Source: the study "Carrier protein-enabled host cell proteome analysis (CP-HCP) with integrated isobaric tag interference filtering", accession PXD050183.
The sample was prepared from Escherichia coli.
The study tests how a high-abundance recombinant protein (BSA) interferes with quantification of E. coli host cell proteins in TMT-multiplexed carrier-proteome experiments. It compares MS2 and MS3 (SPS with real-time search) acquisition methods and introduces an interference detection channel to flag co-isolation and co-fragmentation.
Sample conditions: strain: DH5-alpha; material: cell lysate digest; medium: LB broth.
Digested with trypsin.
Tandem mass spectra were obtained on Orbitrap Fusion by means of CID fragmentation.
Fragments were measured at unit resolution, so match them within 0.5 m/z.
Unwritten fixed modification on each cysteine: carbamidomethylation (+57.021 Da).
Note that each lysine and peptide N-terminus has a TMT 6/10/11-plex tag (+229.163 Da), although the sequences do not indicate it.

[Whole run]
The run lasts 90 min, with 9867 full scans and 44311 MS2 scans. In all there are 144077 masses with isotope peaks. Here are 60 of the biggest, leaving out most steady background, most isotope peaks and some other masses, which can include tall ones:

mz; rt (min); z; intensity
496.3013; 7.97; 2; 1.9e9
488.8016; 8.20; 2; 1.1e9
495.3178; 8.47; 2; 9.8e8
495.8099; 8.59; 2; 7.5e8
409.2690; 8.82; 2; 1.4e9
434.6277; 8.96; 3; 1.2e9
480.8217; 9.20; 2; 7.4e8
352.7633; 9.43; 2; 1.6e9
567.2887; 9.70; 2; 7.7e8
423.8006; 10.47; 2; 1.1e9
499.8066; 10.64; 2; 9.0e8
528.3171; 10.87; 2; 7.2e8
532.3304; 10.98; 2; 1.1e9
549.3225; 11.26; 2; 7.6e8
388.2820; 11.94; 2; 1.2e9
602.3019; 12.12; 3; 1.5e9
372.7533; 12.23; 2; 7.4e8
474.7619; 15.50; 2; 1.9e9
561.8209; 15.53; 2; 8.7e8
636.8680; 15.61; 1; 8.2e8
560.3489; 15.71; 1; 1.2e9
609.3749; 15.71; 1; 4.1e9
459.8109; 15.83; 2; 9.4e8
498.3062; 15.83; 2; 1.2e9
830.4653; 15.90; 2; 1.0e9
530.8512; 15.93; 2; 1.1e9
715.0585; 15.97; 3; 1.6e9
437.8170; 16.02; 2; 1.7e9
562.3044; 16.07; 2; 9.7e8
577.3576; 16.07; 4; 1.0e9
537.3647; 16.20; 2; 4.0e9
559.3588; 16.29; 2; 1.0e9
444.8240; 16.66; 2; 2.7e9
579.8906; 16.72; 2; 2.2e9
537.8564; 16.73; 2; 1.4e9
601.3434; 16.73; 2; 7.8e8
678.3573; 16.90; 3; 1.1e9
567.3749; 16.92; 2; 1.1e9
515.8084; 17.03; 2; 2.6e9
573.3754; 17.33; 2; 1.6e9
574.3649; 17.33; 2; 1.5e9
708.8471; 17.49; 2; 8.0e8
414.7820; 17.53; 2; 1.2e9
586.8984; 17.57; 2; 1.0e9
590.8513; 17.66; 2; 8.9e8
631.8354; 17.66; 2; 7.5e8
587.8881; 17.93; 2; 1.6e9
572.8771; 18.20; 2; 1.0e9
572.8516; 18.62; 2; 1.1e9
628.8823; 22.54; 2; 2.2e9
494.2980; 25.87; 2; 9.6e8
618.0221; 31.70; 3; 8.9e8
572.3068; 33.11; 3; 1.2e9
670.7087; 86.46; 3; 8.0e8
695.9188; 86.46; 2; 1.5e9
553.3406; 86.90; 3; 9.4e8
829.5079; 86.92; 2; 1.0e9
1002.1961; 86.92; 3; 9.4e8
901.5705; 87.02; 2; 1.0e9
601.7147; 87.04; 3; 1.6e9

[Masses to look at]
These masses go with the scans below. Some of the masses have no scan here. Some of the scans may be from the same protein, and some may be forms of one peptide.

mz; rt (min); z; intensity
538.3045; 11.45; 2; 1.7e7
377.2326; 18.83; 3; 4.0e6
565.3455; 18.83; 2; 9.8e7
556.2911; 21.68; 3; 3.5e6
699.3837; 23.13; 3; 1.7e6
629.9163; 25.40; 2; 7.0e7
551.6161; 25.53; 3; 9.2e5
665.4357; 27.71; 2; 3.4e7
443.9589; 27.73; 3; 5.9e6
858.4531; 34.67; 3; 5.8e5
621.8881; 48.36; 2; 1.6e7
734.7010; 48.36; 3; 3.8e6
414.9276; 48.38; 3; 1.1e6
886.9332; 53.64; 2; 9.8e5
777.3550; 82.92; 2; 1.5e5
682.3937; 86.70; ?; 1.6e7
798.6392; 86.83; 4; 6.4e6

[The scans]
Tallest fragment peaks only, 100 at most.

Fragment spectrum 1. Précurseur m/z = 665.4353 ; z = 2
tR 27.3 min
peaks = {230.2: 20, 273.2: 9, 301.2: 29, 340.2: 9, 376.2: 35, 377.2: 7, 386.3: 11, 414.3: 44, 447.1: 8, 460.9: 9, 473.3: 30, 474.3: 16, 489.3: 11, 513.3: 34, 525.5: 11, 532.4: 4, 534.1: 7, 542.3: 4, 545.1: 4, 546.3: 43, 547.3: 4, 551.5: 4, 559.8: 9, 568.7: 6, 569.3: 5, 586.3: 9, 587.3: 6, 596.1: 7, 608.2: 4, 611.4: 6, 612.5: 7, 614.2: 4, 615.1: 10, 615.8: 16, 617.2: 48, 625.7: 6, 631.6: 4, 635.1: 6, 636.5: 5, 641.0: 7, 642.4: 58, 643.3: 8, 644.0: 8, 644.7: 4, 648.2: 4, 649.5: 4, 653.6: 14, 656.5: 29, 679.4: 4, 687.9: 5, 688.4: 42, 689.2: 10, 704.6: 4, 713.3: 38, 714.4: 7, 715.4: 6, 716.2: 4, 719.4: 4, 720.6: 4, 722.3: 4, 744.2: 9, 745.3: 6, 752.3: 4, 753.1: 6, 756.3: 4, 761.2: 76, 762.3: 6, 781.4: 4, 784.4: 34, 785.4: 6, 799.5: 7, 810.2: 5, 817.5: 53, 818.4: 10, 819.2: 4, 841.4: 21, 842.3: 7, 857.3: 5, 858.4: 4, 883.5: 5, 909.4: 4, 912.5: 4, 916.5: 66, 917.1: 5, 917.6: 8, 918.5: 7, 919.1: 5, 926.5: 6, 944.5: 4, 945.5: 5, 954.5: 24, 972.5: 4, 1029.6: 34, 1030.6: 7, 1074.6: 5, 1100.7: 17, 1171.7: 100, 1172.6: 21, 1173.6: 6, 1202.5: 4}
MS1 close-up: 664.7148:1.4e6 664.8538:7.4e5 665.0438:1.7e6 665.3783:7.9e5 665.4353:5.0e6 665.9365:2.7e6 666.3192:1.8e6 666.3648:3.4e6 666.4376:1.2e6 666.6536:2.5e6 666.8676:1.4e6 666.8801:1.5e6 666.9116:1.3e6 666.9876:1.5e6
ID: AIVEAAGLK (confidence 0.99)
Peak assignments: y7 = 916.5 | b4 = 642.4 | y6 = 817.5 | y4 = 617.2 | b2 = 414.3 | y3 = 546.3 | y5 = 688.4 | b5 = 713.3 | y1 = 376.2 | b3 = 513.3 | y8 = 1029.6 | b6 = 784.4 | b1 = 301.2 | parent-18^2 = 656.5 | b8 = 954.5 | b7 = 841.4 | a2 = 386.3 | y2 = 489.3 | y6 isotope = 818.4 | a1 = 273.2 | b4 isotope = 643.3 | y8 isotope = 1030.6 | b7 isotope = 842.3 | b5 isotope = 714.4 | y6-18 = 799.5 | y1 isotope = 377.2 | a8 = 926.5 | b6 isotope = 785.4 | y3 isotope = 547.3

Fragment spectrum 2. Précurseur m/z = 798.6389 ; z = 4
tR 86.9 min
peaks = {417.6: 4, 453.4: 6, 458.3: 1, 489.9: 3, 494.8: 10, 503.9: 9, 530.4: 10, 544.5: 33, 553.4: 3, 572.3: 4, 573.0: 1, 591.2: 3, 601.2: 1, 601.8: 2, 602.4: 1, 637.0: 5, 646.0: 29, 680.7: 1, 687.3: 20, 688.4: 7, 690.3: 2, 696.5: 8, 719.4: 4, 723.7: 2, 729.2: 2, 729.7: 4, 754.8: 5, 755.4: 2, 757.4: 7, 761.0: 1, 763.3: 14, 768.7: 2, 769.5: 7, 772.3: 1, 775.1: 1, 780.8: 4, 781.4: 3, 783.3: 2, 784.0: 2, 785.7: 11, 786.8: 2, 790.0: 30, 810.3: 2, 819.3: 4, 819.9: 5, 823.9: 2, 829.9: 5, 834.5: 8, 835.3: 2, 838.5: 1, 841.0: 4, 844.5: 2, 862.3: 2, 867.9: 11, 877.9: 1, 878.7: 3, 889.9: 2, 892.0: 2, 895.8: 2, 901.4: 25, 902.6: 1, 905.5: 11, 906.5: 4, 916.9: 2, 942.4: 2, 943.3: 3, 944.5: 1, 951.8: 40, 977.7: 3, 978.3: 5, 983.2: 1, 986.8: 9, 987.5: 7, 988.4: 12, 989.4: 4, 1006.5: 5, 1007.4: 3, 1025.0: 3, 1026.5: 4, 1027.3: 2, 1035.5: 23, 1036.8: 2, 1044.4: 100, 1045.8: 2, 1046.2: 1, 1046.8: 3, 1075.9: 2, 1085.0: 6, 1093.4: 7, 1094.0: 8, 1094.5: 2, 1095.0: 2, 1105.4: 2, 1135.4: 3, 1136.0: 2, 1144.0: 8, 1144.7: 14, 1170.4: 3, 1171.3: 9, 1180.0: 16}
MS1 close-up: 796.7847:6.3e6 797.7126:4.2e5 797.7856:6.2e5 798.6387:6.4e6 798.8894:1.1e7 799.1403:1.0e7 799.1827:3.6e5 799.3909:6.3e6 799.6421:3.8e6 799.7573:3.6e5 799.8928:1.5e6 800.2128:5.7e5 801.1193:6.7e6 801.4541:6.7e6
ID: DLNDFATVNATYEAFFTEHNATFPAR (confidence 0.99)
Peak assignments: y18^2 = 1044.4 | y16^2 or b15^2 = 951.8 | a3 = 544.5 | y11^2 or b10^2 = 646.0 | y15^2 = 901.4 | b4 = 687.3 | y21^2 = 1180.0 | y20^3 = 763.3 | b7-18 = 988.4 | b6 = 905.5 | y17^2 = 986.8 | y13^3 or b7^2 = 503.9 | y19^2 = 1094.0 | y20^2 = 1144.0 | b5 = 834.5 | b4 isotope = 688.4 | b7 = 1006.5 | b6 isotope = 906.5 | b7-18 isotope = 989.4 | y5 = 591.2 | b7 isotope = 1007.4 | b5 isotope = 835.3

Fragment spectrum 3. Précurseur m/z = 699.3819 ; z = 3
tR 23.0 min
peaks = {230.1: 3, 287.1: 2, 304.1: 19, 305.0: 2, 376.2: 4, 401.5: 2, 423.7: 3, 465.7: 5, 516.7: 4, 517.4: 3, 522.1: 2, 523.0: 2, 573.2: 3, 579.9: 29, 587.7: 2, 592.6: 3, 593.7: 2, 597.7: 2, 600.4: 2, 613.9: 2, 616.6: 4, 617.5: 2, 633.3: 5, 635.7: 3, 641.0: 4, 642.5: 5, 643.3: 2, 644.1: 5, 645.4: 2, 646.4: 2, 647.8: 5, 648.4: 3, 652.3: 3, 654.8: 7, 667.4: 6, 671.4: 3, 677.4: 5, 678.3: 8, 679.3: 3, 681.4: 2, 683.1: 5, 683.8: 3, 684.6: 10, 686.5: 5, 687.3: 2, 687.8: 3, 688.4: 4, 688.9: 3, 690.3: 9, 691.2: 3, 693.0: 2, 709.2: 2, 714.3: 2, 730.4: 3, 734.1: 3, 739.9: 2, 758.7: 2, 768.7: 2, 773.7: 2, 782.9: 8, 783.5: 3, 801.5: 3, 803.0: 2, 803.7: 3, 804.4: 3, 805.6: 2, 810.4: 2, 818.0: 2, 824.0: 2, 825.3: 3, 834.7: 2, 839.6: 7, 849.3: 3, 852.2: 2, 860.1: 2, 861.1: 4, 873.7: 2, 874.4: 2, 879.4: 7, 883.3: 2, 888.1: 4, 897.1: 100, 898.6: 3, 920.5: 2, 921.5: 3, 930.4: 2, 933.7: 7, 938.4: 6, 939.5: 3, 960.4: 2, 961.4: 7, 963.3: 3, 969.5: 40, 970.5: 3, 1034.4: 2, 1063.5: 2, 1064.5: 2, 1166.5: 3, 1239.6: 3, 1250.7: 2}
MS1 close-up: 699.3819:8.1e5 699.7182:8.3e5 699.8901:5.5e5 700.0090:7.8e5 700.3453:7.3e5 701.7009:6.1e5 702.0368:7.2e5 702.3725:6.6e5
ID: TKIELDQDYIDER (confidence 0.99)
Peak assignments: b11^2 = 897.1 | b6^2 = 579.9 | y2 = 304.1 | y7 = 938.4 | b2 = 688.4 | b3 = 801.5 | y7 isotope = 939.5 | y9 = 1166.5 | y6 = 810.4

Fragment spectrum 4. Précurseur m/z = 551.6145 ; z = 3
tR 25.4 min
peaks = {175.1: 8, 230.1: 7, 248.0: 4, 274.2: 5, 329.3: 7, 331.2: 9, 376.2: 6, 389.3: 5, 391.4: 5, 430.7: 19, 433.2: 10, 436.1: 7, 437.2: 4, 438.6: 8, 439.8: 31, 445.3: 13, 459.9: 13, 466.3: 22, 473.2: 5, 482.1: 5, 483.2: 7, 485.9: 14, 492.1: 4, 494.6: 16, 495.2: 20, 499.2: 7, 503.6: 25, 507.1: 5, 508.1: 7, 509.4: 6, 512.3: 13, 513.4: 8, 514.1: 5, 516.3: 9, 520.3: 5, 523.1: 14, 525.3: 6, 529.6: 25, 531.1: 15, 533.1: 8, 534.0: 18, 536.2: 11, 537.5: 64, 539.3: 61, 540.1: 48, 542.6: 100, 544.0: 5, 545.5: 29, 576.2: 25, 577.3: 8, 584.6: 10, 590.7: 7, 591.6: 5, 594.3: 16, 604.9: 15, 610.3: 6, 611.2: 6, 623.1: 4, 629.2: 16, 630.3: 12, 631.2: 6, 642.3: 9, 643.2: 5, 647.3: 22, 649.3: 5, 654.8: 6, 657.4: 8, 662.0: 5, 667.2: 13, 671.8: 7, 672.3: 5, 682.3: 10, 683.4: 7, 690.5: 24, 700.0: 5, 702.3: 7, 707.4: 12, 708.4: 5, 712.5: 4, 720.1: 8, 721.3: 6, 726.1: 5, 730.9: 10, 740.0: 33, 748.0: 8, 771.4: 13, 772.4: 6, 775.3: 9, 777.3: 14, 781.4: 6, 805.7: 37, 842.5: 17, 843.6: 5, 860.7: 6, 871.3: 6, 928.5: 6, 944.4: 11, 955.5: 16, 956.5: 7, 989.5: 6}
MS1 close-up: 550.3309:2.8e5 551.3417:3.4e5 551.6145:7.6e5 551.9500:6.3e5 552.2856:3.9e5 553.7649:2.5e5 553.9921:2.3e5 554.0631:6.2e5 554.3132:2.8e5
ID: AAEEFTQAMNGVR (confidence 0.90)
Peak assignments: b8^2 = 539.3 | b12^2 = 740.0 | b6^2 = 439.8 | y5 = 576.2 | b11^2 = 690.5 | y6 = 647.3 | b9^2 = 604.9 | b5 = 777.3 | y4 = 445.3 | y9^2 = 512.3 | b12-18^2 = 730.9 | y3 = 331.2 | y7 = 775.3 | y5 isotope = 577.3 | y1 = 175.1 | y2 = 274.2

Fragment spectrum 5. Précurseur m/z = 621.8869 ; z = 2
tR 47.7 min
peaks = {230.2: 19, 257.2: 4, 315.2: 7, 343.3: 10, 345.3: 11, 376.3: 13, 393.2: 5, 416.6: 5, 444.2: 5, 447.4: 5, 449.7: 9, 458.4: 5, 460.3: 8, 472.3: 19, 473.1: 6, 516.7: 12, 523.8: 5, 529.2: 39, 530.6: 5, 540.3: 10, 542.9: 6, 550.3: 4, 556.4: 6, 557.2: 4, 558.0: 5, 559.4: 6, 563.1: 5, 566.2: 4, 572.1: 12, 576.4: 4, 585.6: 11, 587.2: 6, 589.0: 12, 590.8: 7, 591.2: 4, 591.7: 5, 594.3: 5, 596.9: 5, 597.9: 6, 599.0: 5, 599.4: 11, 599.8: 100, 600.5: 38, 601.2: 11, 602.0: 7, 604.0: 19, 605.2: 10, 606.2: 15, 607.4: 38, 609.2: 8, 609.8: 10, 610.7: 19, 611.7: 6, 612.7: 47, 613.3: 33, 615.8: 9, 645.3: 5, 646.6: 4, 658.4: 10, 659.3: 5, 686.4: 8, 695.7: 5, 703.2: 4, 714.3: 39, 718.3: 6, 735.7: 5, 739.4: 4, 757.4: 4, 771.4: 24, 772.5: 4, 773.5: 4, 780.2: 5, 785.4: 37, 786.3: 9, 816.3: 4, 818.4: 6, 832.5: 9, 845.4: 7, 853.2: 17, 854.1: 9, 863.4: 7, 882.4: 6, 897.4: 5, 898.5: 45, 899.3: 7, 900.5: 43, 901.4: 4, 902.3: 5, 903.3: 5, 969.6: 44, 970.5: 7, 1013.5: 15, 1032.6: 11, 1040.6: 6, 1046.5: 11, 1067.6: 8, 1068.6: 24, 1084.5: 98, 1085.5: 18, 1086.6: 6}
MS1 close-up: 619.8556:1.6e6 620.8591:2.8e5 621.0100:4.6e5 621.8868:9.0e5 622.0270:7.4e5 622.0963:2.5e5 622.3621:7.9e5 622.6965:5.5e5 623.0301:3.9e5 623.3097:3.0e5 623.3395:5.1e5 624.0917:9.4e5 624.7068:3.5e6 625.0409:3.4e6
ID: IEIEAIAVR (confidence 0.95)
Peak assignments: parent-18^2 = 612.7 | b6 = 898.5 | b7 = 969.6 | y8 = 900.5 | y5 = 529.2 | b4 = 714.3 | b5 = 785.4 | y7 = 771.4 | b8 = 1068.6 | b2 = 472.3 | y3 = 345.3 | y6 = 658.4 | b1 = 343.3 | b5 isotope = 786.3 | a4 = 686.4 | b6 isotope = 899.3 | a1 = 315.2 | b7 isotope = 970.5 | a8 = 1040.6 | b2 isotope = 473.1 | y8-18 = 882.4 | a2 = 444.2 | y6 isotope = 659.3 | y7 isotope = 772.5 | y8 isotope = 901.4 | a5 = 757.4

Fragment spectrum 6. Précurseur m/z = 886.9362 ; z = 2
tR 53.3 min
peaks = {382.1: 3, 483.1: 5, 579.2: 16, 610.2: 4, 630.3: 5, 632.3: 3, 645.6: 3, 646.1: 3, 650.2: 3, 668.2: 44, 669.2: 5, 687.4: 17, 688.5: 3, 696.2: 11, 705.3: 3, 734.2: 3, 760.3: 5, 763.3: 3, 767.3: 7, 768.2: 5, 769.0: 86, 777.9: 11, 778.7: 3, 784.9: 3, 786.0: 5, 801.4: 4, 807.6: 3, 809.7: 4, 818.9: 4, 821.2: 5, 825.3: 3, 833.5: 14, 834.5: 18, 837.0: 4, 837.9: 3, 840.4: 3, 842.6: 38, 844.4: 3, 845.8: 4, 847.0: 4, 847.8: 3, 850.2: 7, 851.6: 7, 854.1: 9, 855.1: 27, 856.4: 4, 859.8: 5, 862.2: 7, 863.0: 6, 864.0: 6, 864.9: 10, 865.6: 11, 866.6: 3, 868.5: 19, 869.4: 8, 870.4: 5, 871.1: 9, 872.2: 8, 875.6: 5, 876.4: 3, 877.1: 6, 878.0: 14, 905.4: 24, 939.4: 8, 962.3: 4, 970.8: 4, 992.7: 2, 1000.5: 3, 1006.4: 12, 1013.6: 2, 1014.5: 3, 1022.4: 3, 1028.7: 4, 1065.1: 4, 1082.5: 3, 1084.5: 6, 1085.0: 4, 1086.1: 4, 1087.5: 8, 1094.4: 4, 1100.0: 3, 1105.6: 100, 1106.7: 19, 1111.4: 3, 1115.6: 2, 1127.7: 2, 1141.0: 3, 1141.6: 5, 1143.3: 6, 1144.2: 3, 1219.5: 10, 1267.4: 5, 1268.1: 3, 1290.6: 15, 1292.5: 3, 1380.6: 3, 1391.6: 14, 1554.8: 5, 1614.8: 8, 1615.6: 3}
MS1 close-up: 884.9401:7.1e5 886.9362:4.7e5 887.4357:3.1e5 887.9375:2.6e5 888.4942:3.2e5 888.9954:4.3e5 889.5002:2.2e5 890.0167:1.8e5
Against scan 2, this peptide measures about 1418.67 Da lighter. Recurring here: scan 2's b4, b5, b6 and b7.
ID: DLNDFATVNATYEA (confidence 0.99)
Peak assignments: b8 = 1105.6 | y6 = 668.2 | b6 = 905.4 | y8 = 868.5 | b8 isotope = 1106.7 | b5 = 834.5 | b4 = 687.4 | b10 = 1290.6 | parent-18^2 = 878.0 | b11 = 1391.6 | b7 = 1006.4 | b9 = 1219.5 | b8-18 = 1087.5 | y9 = 939.4 | y8 isotope = 869.4 | y7 = 767.3 | y6 isotope = 669.2 | b12 = 1554.8 | y4 = 483.1 | y6-18 = 650.2 | y3 = 382.1 | b4 isotope = 688.5

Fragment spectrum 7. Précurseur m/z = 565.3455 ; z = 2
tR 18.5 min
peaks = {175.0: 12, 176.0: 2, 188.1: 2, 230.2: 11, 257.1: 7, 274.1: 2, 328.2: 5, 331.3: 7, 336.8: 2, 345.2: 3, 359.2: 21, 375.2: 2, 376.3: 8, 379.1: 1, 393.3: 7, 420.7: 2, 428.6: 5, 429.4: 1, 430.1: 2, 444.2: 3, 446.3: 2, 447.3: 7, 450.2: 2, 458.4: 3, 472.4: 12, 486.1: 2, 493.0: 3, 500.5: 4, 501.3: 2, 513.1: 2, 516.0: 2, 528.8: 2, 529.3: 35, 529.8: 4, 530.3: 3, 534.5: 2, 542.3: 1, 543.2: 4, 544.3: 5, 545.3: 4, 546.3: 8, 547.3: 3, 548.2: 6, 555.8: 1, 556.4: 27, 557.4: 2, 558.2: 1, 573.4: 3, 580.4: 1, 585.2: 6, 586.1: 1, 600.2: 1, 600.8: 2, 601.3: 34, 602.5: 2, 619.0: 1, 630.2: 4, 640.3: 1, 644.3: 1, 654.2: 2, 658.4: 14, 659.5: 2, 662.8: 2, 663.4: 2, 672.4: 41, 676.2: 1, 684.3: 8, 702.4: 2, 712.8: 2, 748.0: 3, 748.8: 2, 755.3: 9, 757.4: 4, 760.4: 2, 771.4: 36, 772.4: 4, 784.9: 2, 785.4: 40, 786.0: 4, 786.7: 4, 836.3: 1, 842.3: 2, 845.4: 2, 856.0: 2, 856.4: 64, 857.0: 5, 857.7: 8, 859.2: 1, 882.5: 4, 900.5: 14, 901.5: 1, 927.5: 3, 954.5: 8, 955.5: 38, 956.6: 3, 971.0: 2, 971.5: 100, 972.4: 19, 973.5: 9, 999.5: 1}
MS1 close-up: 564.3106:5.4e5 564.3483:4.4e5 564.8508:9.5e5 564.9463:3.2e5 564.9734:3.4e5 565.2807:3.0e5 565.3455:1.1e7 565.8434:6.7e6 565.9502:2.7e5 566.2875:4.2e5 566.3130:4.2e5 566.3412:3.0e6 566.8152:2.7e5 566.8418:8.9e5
Relative to scan 5, this peptide measures about 113.08 Da lighter. The peaks in common include scan 5's y3, y5, y6 and y7. Moved by the same mass: scan 5's b2 to 359.2 (b1 here), b4 to 601.3 (b3 here), b5 to 672.4 (b4 here), b6 to 785.4 (b5 here), b7 to 856.4 (b6 here).
ID: EIEAIAVR (confidence 0.99)
Peak assignments: b6 = 856.4 | b4 = 672.4 | b5 = 785.4 | b7 = 955.5 | y7 = 771.4 | y5 = 529.3 | b3 = 601.3 | parent-18^2 = 556.4 | b1 = 359.2 | y6 = 658.4 | b2 = 472.4 | y1 = 175.0 | y4^2 = 230.2 | y2-17 = 257.1 | y3-17 = 328.2 | y7 isotope = 772.4 | a5 = 757.4 | a3 = 573.4 | a2 = 444.2 | y3 = 345.2 | a7 = 927.5 | b7 isotope = 956.6 | y4 = 458.4 | y6 isotope = 659.5

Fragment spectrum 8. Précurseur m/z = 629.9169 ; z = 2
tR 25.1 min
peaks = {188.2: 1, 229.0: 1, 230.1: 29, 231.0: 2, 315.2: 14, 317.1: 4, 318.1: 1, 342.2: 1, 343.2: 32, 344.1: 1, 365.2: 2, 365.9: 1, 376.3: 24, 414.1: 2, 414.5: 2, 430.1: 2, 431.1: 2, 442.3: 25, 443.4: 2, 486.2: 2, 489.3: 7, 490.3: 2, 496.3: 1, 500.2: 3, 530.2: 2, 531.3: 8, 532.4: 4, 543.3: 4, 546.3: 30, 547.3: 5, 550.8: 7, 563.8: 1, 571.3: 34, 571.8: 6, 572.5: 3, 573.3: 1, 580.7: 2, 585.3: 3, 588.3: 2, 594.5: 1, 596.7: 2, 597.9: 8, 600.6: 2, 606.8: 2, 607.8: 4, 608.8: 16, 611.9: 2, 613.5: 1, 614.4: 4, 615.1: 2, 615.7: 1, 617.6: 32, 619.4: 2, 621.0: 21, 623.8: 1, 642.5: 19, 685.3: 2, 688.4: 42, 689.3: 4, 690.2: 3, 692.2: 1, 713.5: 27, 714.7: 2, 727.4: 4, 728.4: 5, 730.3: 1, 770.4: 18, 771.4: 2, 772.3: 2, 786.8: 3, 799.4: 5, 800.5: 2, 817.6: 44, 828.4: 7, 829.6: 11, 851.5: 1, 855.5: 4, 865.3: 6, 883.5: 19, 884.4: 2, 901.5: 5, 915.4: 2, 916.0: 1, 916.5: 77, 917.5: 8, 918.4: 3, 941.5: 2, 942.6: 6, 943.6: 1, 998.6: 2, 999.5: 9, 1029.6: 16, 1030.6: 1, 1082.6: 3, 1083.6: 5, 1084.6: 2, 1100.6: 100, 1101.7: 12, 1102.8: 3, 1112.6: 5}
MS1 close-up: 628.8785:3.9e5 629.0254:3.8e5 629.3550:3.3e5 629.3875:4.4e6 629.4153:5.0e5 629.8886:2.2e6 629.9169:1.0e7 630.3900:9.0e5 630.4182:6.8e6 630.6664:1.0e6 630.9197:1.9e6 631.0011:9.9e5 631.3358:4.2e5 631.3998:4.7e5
Against scan 1, this peptide measures about 71.04 Da lighter. Recurring here: scan 1's y1, y2, y3, y4, y5, y6 and y7. Shifted by that mass: that scan's b2 to 343.2 (b1 here), b3 to 442.3 (b2 here), b4 to 571.3 (b3 here), b5 to 642.5 (b4 here), b6 to 713.5 (b5 here).
ID: IVEAAGLK (confidence 0.99)
Peak assignments: y7 = 916.5 | y6 = 817.6 | y5 = 688.4 | b3 = 571.3 | y4 = 617.6 | b1 = 343.2 | y3 = 546.3 | b5 = 713.5 | b2 = 442.3 | y1 = 376.3 | parent-18^2 = 621.0 | b4 = 642.5 | b7 = 883.5 | b6 = 770.4 | a1 = 315.2 | y7 isotope = 917.5 | y2 = 489.3 | y6-18 = 799.4 | y3 isotope = 547.3 | y5 isotope = 689.3 | a3 = 543.3 | a4 = 614.4 | a7 = 855.5 | b7 isotope = 884.4 | b2 isotope = 443.4 | b6 isotope = 771.4 | y2 isotope = 490.3

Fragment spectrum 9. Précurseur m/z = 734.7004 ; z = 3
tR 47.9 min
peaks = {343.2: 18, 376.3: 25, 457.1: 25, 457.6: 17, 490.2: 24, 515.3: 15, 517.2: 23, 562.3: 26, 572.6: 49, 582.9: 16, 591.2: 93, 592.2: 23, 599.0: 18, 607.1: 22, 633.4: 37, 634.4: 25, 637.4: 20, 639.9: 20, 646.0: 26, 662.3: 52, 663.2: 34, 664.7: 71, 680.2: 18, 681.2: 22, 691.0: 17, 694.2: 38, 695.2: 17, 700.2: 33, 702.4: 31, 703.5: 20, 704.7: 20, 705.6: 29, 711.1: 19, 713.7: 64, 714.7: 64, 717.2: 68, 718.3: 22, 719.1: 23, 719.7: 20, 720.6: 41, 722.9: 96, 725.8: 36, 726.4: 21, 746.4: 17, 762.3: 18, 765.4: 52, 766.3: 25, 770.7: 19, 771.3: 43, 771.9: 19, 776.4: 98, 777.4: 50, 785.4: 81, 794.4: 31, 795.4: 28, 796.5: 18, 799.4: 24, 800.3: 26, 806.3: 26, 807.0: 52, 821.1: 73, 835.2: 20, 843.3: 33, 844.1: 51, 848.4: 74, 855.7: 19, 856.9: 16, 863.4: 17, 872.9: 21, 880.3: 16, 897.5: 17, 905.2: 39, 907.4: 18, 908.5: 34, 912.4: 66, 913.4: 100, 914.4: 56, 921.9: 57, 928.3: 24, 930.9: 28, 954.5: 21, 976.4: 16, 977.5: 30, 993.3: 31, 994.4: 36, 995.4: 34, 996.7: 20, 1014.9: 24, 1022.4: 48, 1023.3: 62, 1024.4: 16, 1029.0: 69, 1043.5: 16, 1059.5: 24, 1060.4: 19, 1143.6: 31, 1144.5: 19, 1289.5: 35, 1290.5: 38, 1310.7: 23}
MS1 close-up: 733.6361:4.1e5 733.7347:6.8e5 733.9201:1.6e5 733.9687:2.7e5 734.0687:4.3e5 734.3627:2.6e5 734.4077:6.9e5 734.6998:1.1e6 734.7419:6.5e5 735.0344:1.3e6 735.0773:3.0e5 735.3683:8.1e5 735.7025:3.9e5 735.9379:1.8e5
ID: ATYEAFFTEHNATFPAR (confidence 0.99)
Peak assignments: y8 = 913.4 | y7 = 776.4 | y5 = 591.2 | b6 = 912.4 | b10^2 = 713.7 | y8 isotope = 914.4 | b5 = 765.4 | y6 = 662.3 | y7 isotope = 777.4 | y10^2 = 572.6 | b11^2 = 771.3 | y11 = 1290.5 | b9 = 1289.5 | y10 = 1143.6 | b14^2 = 930.9 | b12^2 = 806.3 | y11^2 = 646.0 | b5 isotope = 766.3 | b7 = 1059.5 | y4 = 490.2 | y5 isotope = 592.2 | y10 isotope = 1144.5 | b7 isotope = 1060.4 | y3 = 343.2

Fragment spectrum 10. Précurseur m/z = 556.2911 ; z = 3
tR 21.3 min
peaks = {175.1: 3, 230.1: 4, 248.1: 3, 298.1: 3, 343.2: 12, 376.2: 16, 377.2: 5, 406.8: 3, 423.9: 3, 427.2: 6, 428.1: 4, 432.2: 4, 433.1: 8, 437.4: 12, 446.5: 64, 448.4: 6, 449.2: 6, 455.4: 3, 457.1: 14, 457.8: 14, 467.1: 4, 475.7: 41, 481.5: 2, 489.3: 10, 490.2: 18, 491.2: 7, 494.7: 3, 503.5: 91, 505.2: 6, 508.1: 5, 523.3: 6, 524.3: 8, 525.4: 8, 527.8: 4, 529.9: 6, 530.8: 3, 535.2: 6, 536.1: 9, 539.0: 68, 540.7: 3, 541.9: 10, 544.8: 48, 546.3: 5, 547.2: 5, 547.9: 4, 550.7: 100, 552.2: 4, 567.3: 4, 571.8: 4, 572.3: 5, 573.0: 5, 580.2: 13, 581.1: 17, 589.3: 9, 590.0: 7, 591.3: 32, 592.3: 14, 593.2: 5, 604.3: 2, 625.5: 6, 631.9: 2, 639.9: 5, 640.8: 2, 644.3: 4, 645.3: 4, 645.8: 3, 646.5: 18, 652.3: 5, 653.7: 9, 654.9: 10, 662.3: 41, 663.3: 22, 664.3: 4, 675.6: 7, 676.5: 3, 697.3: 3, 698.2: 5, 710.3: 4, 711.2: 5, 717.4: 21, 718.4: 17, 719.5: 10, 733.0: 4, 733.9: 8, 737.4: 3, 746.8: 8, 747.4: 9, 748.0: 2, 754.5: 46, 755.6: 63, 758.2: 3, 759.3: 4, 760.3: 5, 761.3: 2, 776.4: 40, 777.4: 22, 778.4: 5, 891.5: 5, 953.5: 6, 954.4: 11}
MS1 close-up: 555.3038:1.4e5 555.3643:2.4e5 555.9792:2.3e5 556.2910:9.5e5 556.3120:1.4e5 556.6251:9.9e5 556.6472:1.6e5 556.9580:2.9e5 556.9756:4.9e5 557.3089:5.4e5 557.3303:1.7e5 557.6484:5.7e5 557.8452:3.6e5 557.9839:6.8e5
Relative to scan 9, the neutral mass is about 535.23 Da lighter. Recurring here: scan 9's y3, y4, y5, y6, y7 and y11^2. Shifted by that mass, divided by the ion's charge: scan 9's b7 to 524.3 (b2 here), b9 to 754.5 (b4 here), b10^2 to 446.5 (b5^2 here), b11^2 to 503.5 (b6^2 here), b12^2 to 539.0 (b7^2 here).
ID: FFTEHNATFPAR (confidence 0.99)
Peak assignments: b6^2 = 503.5 | b7^2 = 539.0 | b5^2 = 446.5 | b4 = 754.5 | y6 = 662.3 | y7 = 776.4 | y5 = 591.3 | y7 isotope = 777.4 | y6 isotope = 663.3 | y4 = 490.2 | y5 isotope = 592.3 | y8^2 = 457.1 | b8-18^2 = 580.2 | y3 = 343.2 | b8^2 = 589.3 | b11^2 = 747.4 | b2 = 524.3 | y4 isotope = 491.2 | b5 = 891.5 | y11^2 = 645.8 | y1 = 175.1

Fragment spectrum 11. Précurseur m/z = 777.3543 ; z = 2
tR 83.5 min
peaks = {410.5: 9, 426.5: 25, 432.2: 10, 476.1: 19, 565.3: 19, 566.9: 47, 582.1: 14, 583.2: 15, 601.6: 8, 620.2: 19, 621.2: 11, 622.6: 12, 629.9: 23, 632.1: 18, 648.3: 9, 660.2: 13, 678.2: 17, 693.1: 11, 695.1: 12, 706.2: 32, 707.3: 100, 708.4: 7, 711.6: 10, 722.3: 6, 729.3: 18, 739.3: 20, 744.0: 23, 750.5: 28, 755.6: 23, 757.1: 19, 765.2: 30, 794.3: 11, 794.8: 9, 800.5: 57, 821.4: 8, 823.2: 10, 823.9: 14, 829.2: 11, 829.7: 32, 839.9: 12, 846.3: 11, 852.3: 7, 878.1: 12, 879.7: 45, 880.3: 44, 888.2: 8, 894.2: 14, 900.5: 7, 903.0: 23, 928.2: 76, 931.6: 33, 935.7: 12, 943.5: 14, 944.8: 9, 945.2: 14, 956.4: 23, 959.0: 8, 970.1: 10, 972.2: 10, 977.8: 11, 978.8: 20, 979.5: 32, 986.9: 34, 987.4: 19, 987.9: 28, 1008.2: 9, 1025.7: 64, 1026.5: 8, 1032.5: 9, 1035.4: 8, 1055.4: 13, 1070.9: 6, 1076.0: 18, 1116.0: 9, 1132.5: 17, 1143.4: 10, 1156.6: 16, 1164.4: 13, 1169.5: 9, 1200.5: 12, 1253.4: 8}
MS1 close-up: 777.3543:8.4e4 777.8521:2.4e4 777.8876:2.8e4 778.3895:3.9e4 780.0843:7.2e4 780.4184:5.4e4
ID: none found

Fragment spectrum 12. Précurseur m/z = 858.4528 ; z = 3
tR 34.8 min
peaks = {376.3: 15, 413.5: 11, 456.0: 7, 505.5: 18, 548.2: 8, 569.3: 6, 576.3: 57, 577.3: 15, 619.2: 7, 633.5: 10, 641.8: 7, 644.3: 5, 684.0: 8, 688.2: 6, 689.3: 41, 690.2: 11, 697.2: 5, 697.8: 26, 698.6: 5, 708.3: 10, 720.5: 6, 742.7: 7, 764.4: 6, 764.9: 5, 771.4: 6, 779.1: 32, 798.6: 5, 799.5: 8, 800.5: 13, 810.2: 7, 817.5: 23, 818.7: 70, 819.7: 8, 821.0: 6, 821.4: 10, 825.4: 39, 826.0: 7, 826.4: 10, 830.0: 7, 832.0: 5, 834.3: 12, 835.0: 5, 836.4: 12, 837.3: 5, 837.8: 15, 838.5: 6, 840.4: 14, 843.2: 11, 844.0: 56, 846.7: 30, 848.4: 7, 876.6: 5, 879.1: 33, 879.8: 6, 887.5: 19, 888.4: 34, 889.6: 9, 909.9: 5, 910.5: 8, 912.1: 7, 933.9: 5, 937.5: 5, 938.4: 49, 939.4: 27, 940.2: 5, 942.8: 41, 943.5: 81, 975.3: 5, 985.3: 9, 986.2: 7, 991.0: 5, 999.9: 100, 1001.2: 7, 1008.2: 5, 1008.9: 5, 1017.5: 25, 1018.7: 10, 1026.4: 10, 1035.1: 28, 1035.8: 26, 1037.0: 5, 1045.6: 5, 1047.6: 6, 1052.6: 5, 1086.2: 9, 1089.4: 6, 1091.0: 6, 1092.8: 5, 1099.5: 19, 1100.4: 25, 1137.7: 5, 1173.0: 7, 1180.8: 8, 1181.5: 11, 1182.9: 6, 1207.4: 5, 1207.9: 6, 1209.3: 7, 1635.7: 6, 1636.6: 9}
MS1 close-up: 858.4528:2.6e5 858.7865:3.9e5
ID: MTPEHLPTEQYEAQLAEK (confidence 0.99)
Peak assignments: b15^2 = 999.9 | y14^2 = 943.5 | y12^2 = 818.7 | y3 = 576.3 | b6 = 938.4 | b14^2 = 942.8 | y4 = 689.3 | b5 = 825.4 | y6 = 888.4 | b13^2 = 879.1 | b11^2 = 779.1 | b16^2 = 1035.1 | b6 isotope = 939.4 | b10^2 = 697.8 | y7 = 1017.5 | y5 = 817.5 | b17^2 = 1099.5 | y2 = 505.5 | y3 isotope = 577.3 | y1 = 376.3 | y5-17 = 800.5 | b12-18^2 = 834.3 | b12^2 = 843.2 | b5^2 = 413.5 | y4 isotope = 690.2 | b9^2 = 633.5 | y6 isotope = 889.6 | a6 = 910.5 | y8 = 1180.8 | y5-18 = 799.5 | y12 = 1635.7 | y15^2 = 1008.2

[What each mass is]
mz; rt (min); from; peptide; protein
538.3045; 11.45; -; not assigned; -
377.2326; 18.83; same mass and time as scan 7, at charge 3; EIEAIAVR; ridA (or a close relative)
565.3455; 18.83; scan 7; EIEAIAVR; ridA (or a close relative)
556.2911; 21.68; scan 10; FFTEHNATFPAR; ridA
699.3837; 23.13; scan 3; TKIELDQDYIDER; trmA
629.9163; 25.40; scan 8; IVEAAGLK; ridA
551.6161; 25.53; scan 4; AAEEFTQAMNGVR; trmA
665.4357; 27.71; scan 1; AIVEAAGLK; ridA
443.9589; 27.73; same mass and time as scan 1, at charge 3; AIVEAAGLK; ridA
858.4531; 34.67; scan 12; MTPEHLPTEQYEAQLAEK; trmA
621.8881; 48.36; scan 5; IEIEAIAVR; ridA (or a close relative)
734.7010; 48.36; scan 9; ATYEAFFTEHNATFPAR; ridA
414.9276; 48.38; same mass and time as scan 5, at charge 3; IEIEAIAVR; ridA (or a close relative)
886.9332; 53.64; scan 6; DLNDFATVNATYEA; ridA
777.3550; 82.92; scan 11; not assigned; -
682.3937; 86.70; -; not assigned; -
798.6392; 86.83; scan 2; DLNDFATVNATYEAFFTEHNATFPAR; ridA

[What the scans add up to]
- Scans 1, 2, 5, 6, 7, 8, 9 and 10: 8 peptides of 2-iminobutanoate/2-iminopropanoate deaminase (ridA, P0AF93). These scans cover residues 59-67, 80-105 and 119-127 of its 128 residues. 2 of the peptides could also come from a close relative.
- Scans 3, 4 and 12: 3 peptides of tRNA/tmRNA (uracil-C(5))-methyltransferase (trmA, P23003). These scans cover residues 1-18, 159-171 and 266-278 of its 366 residues.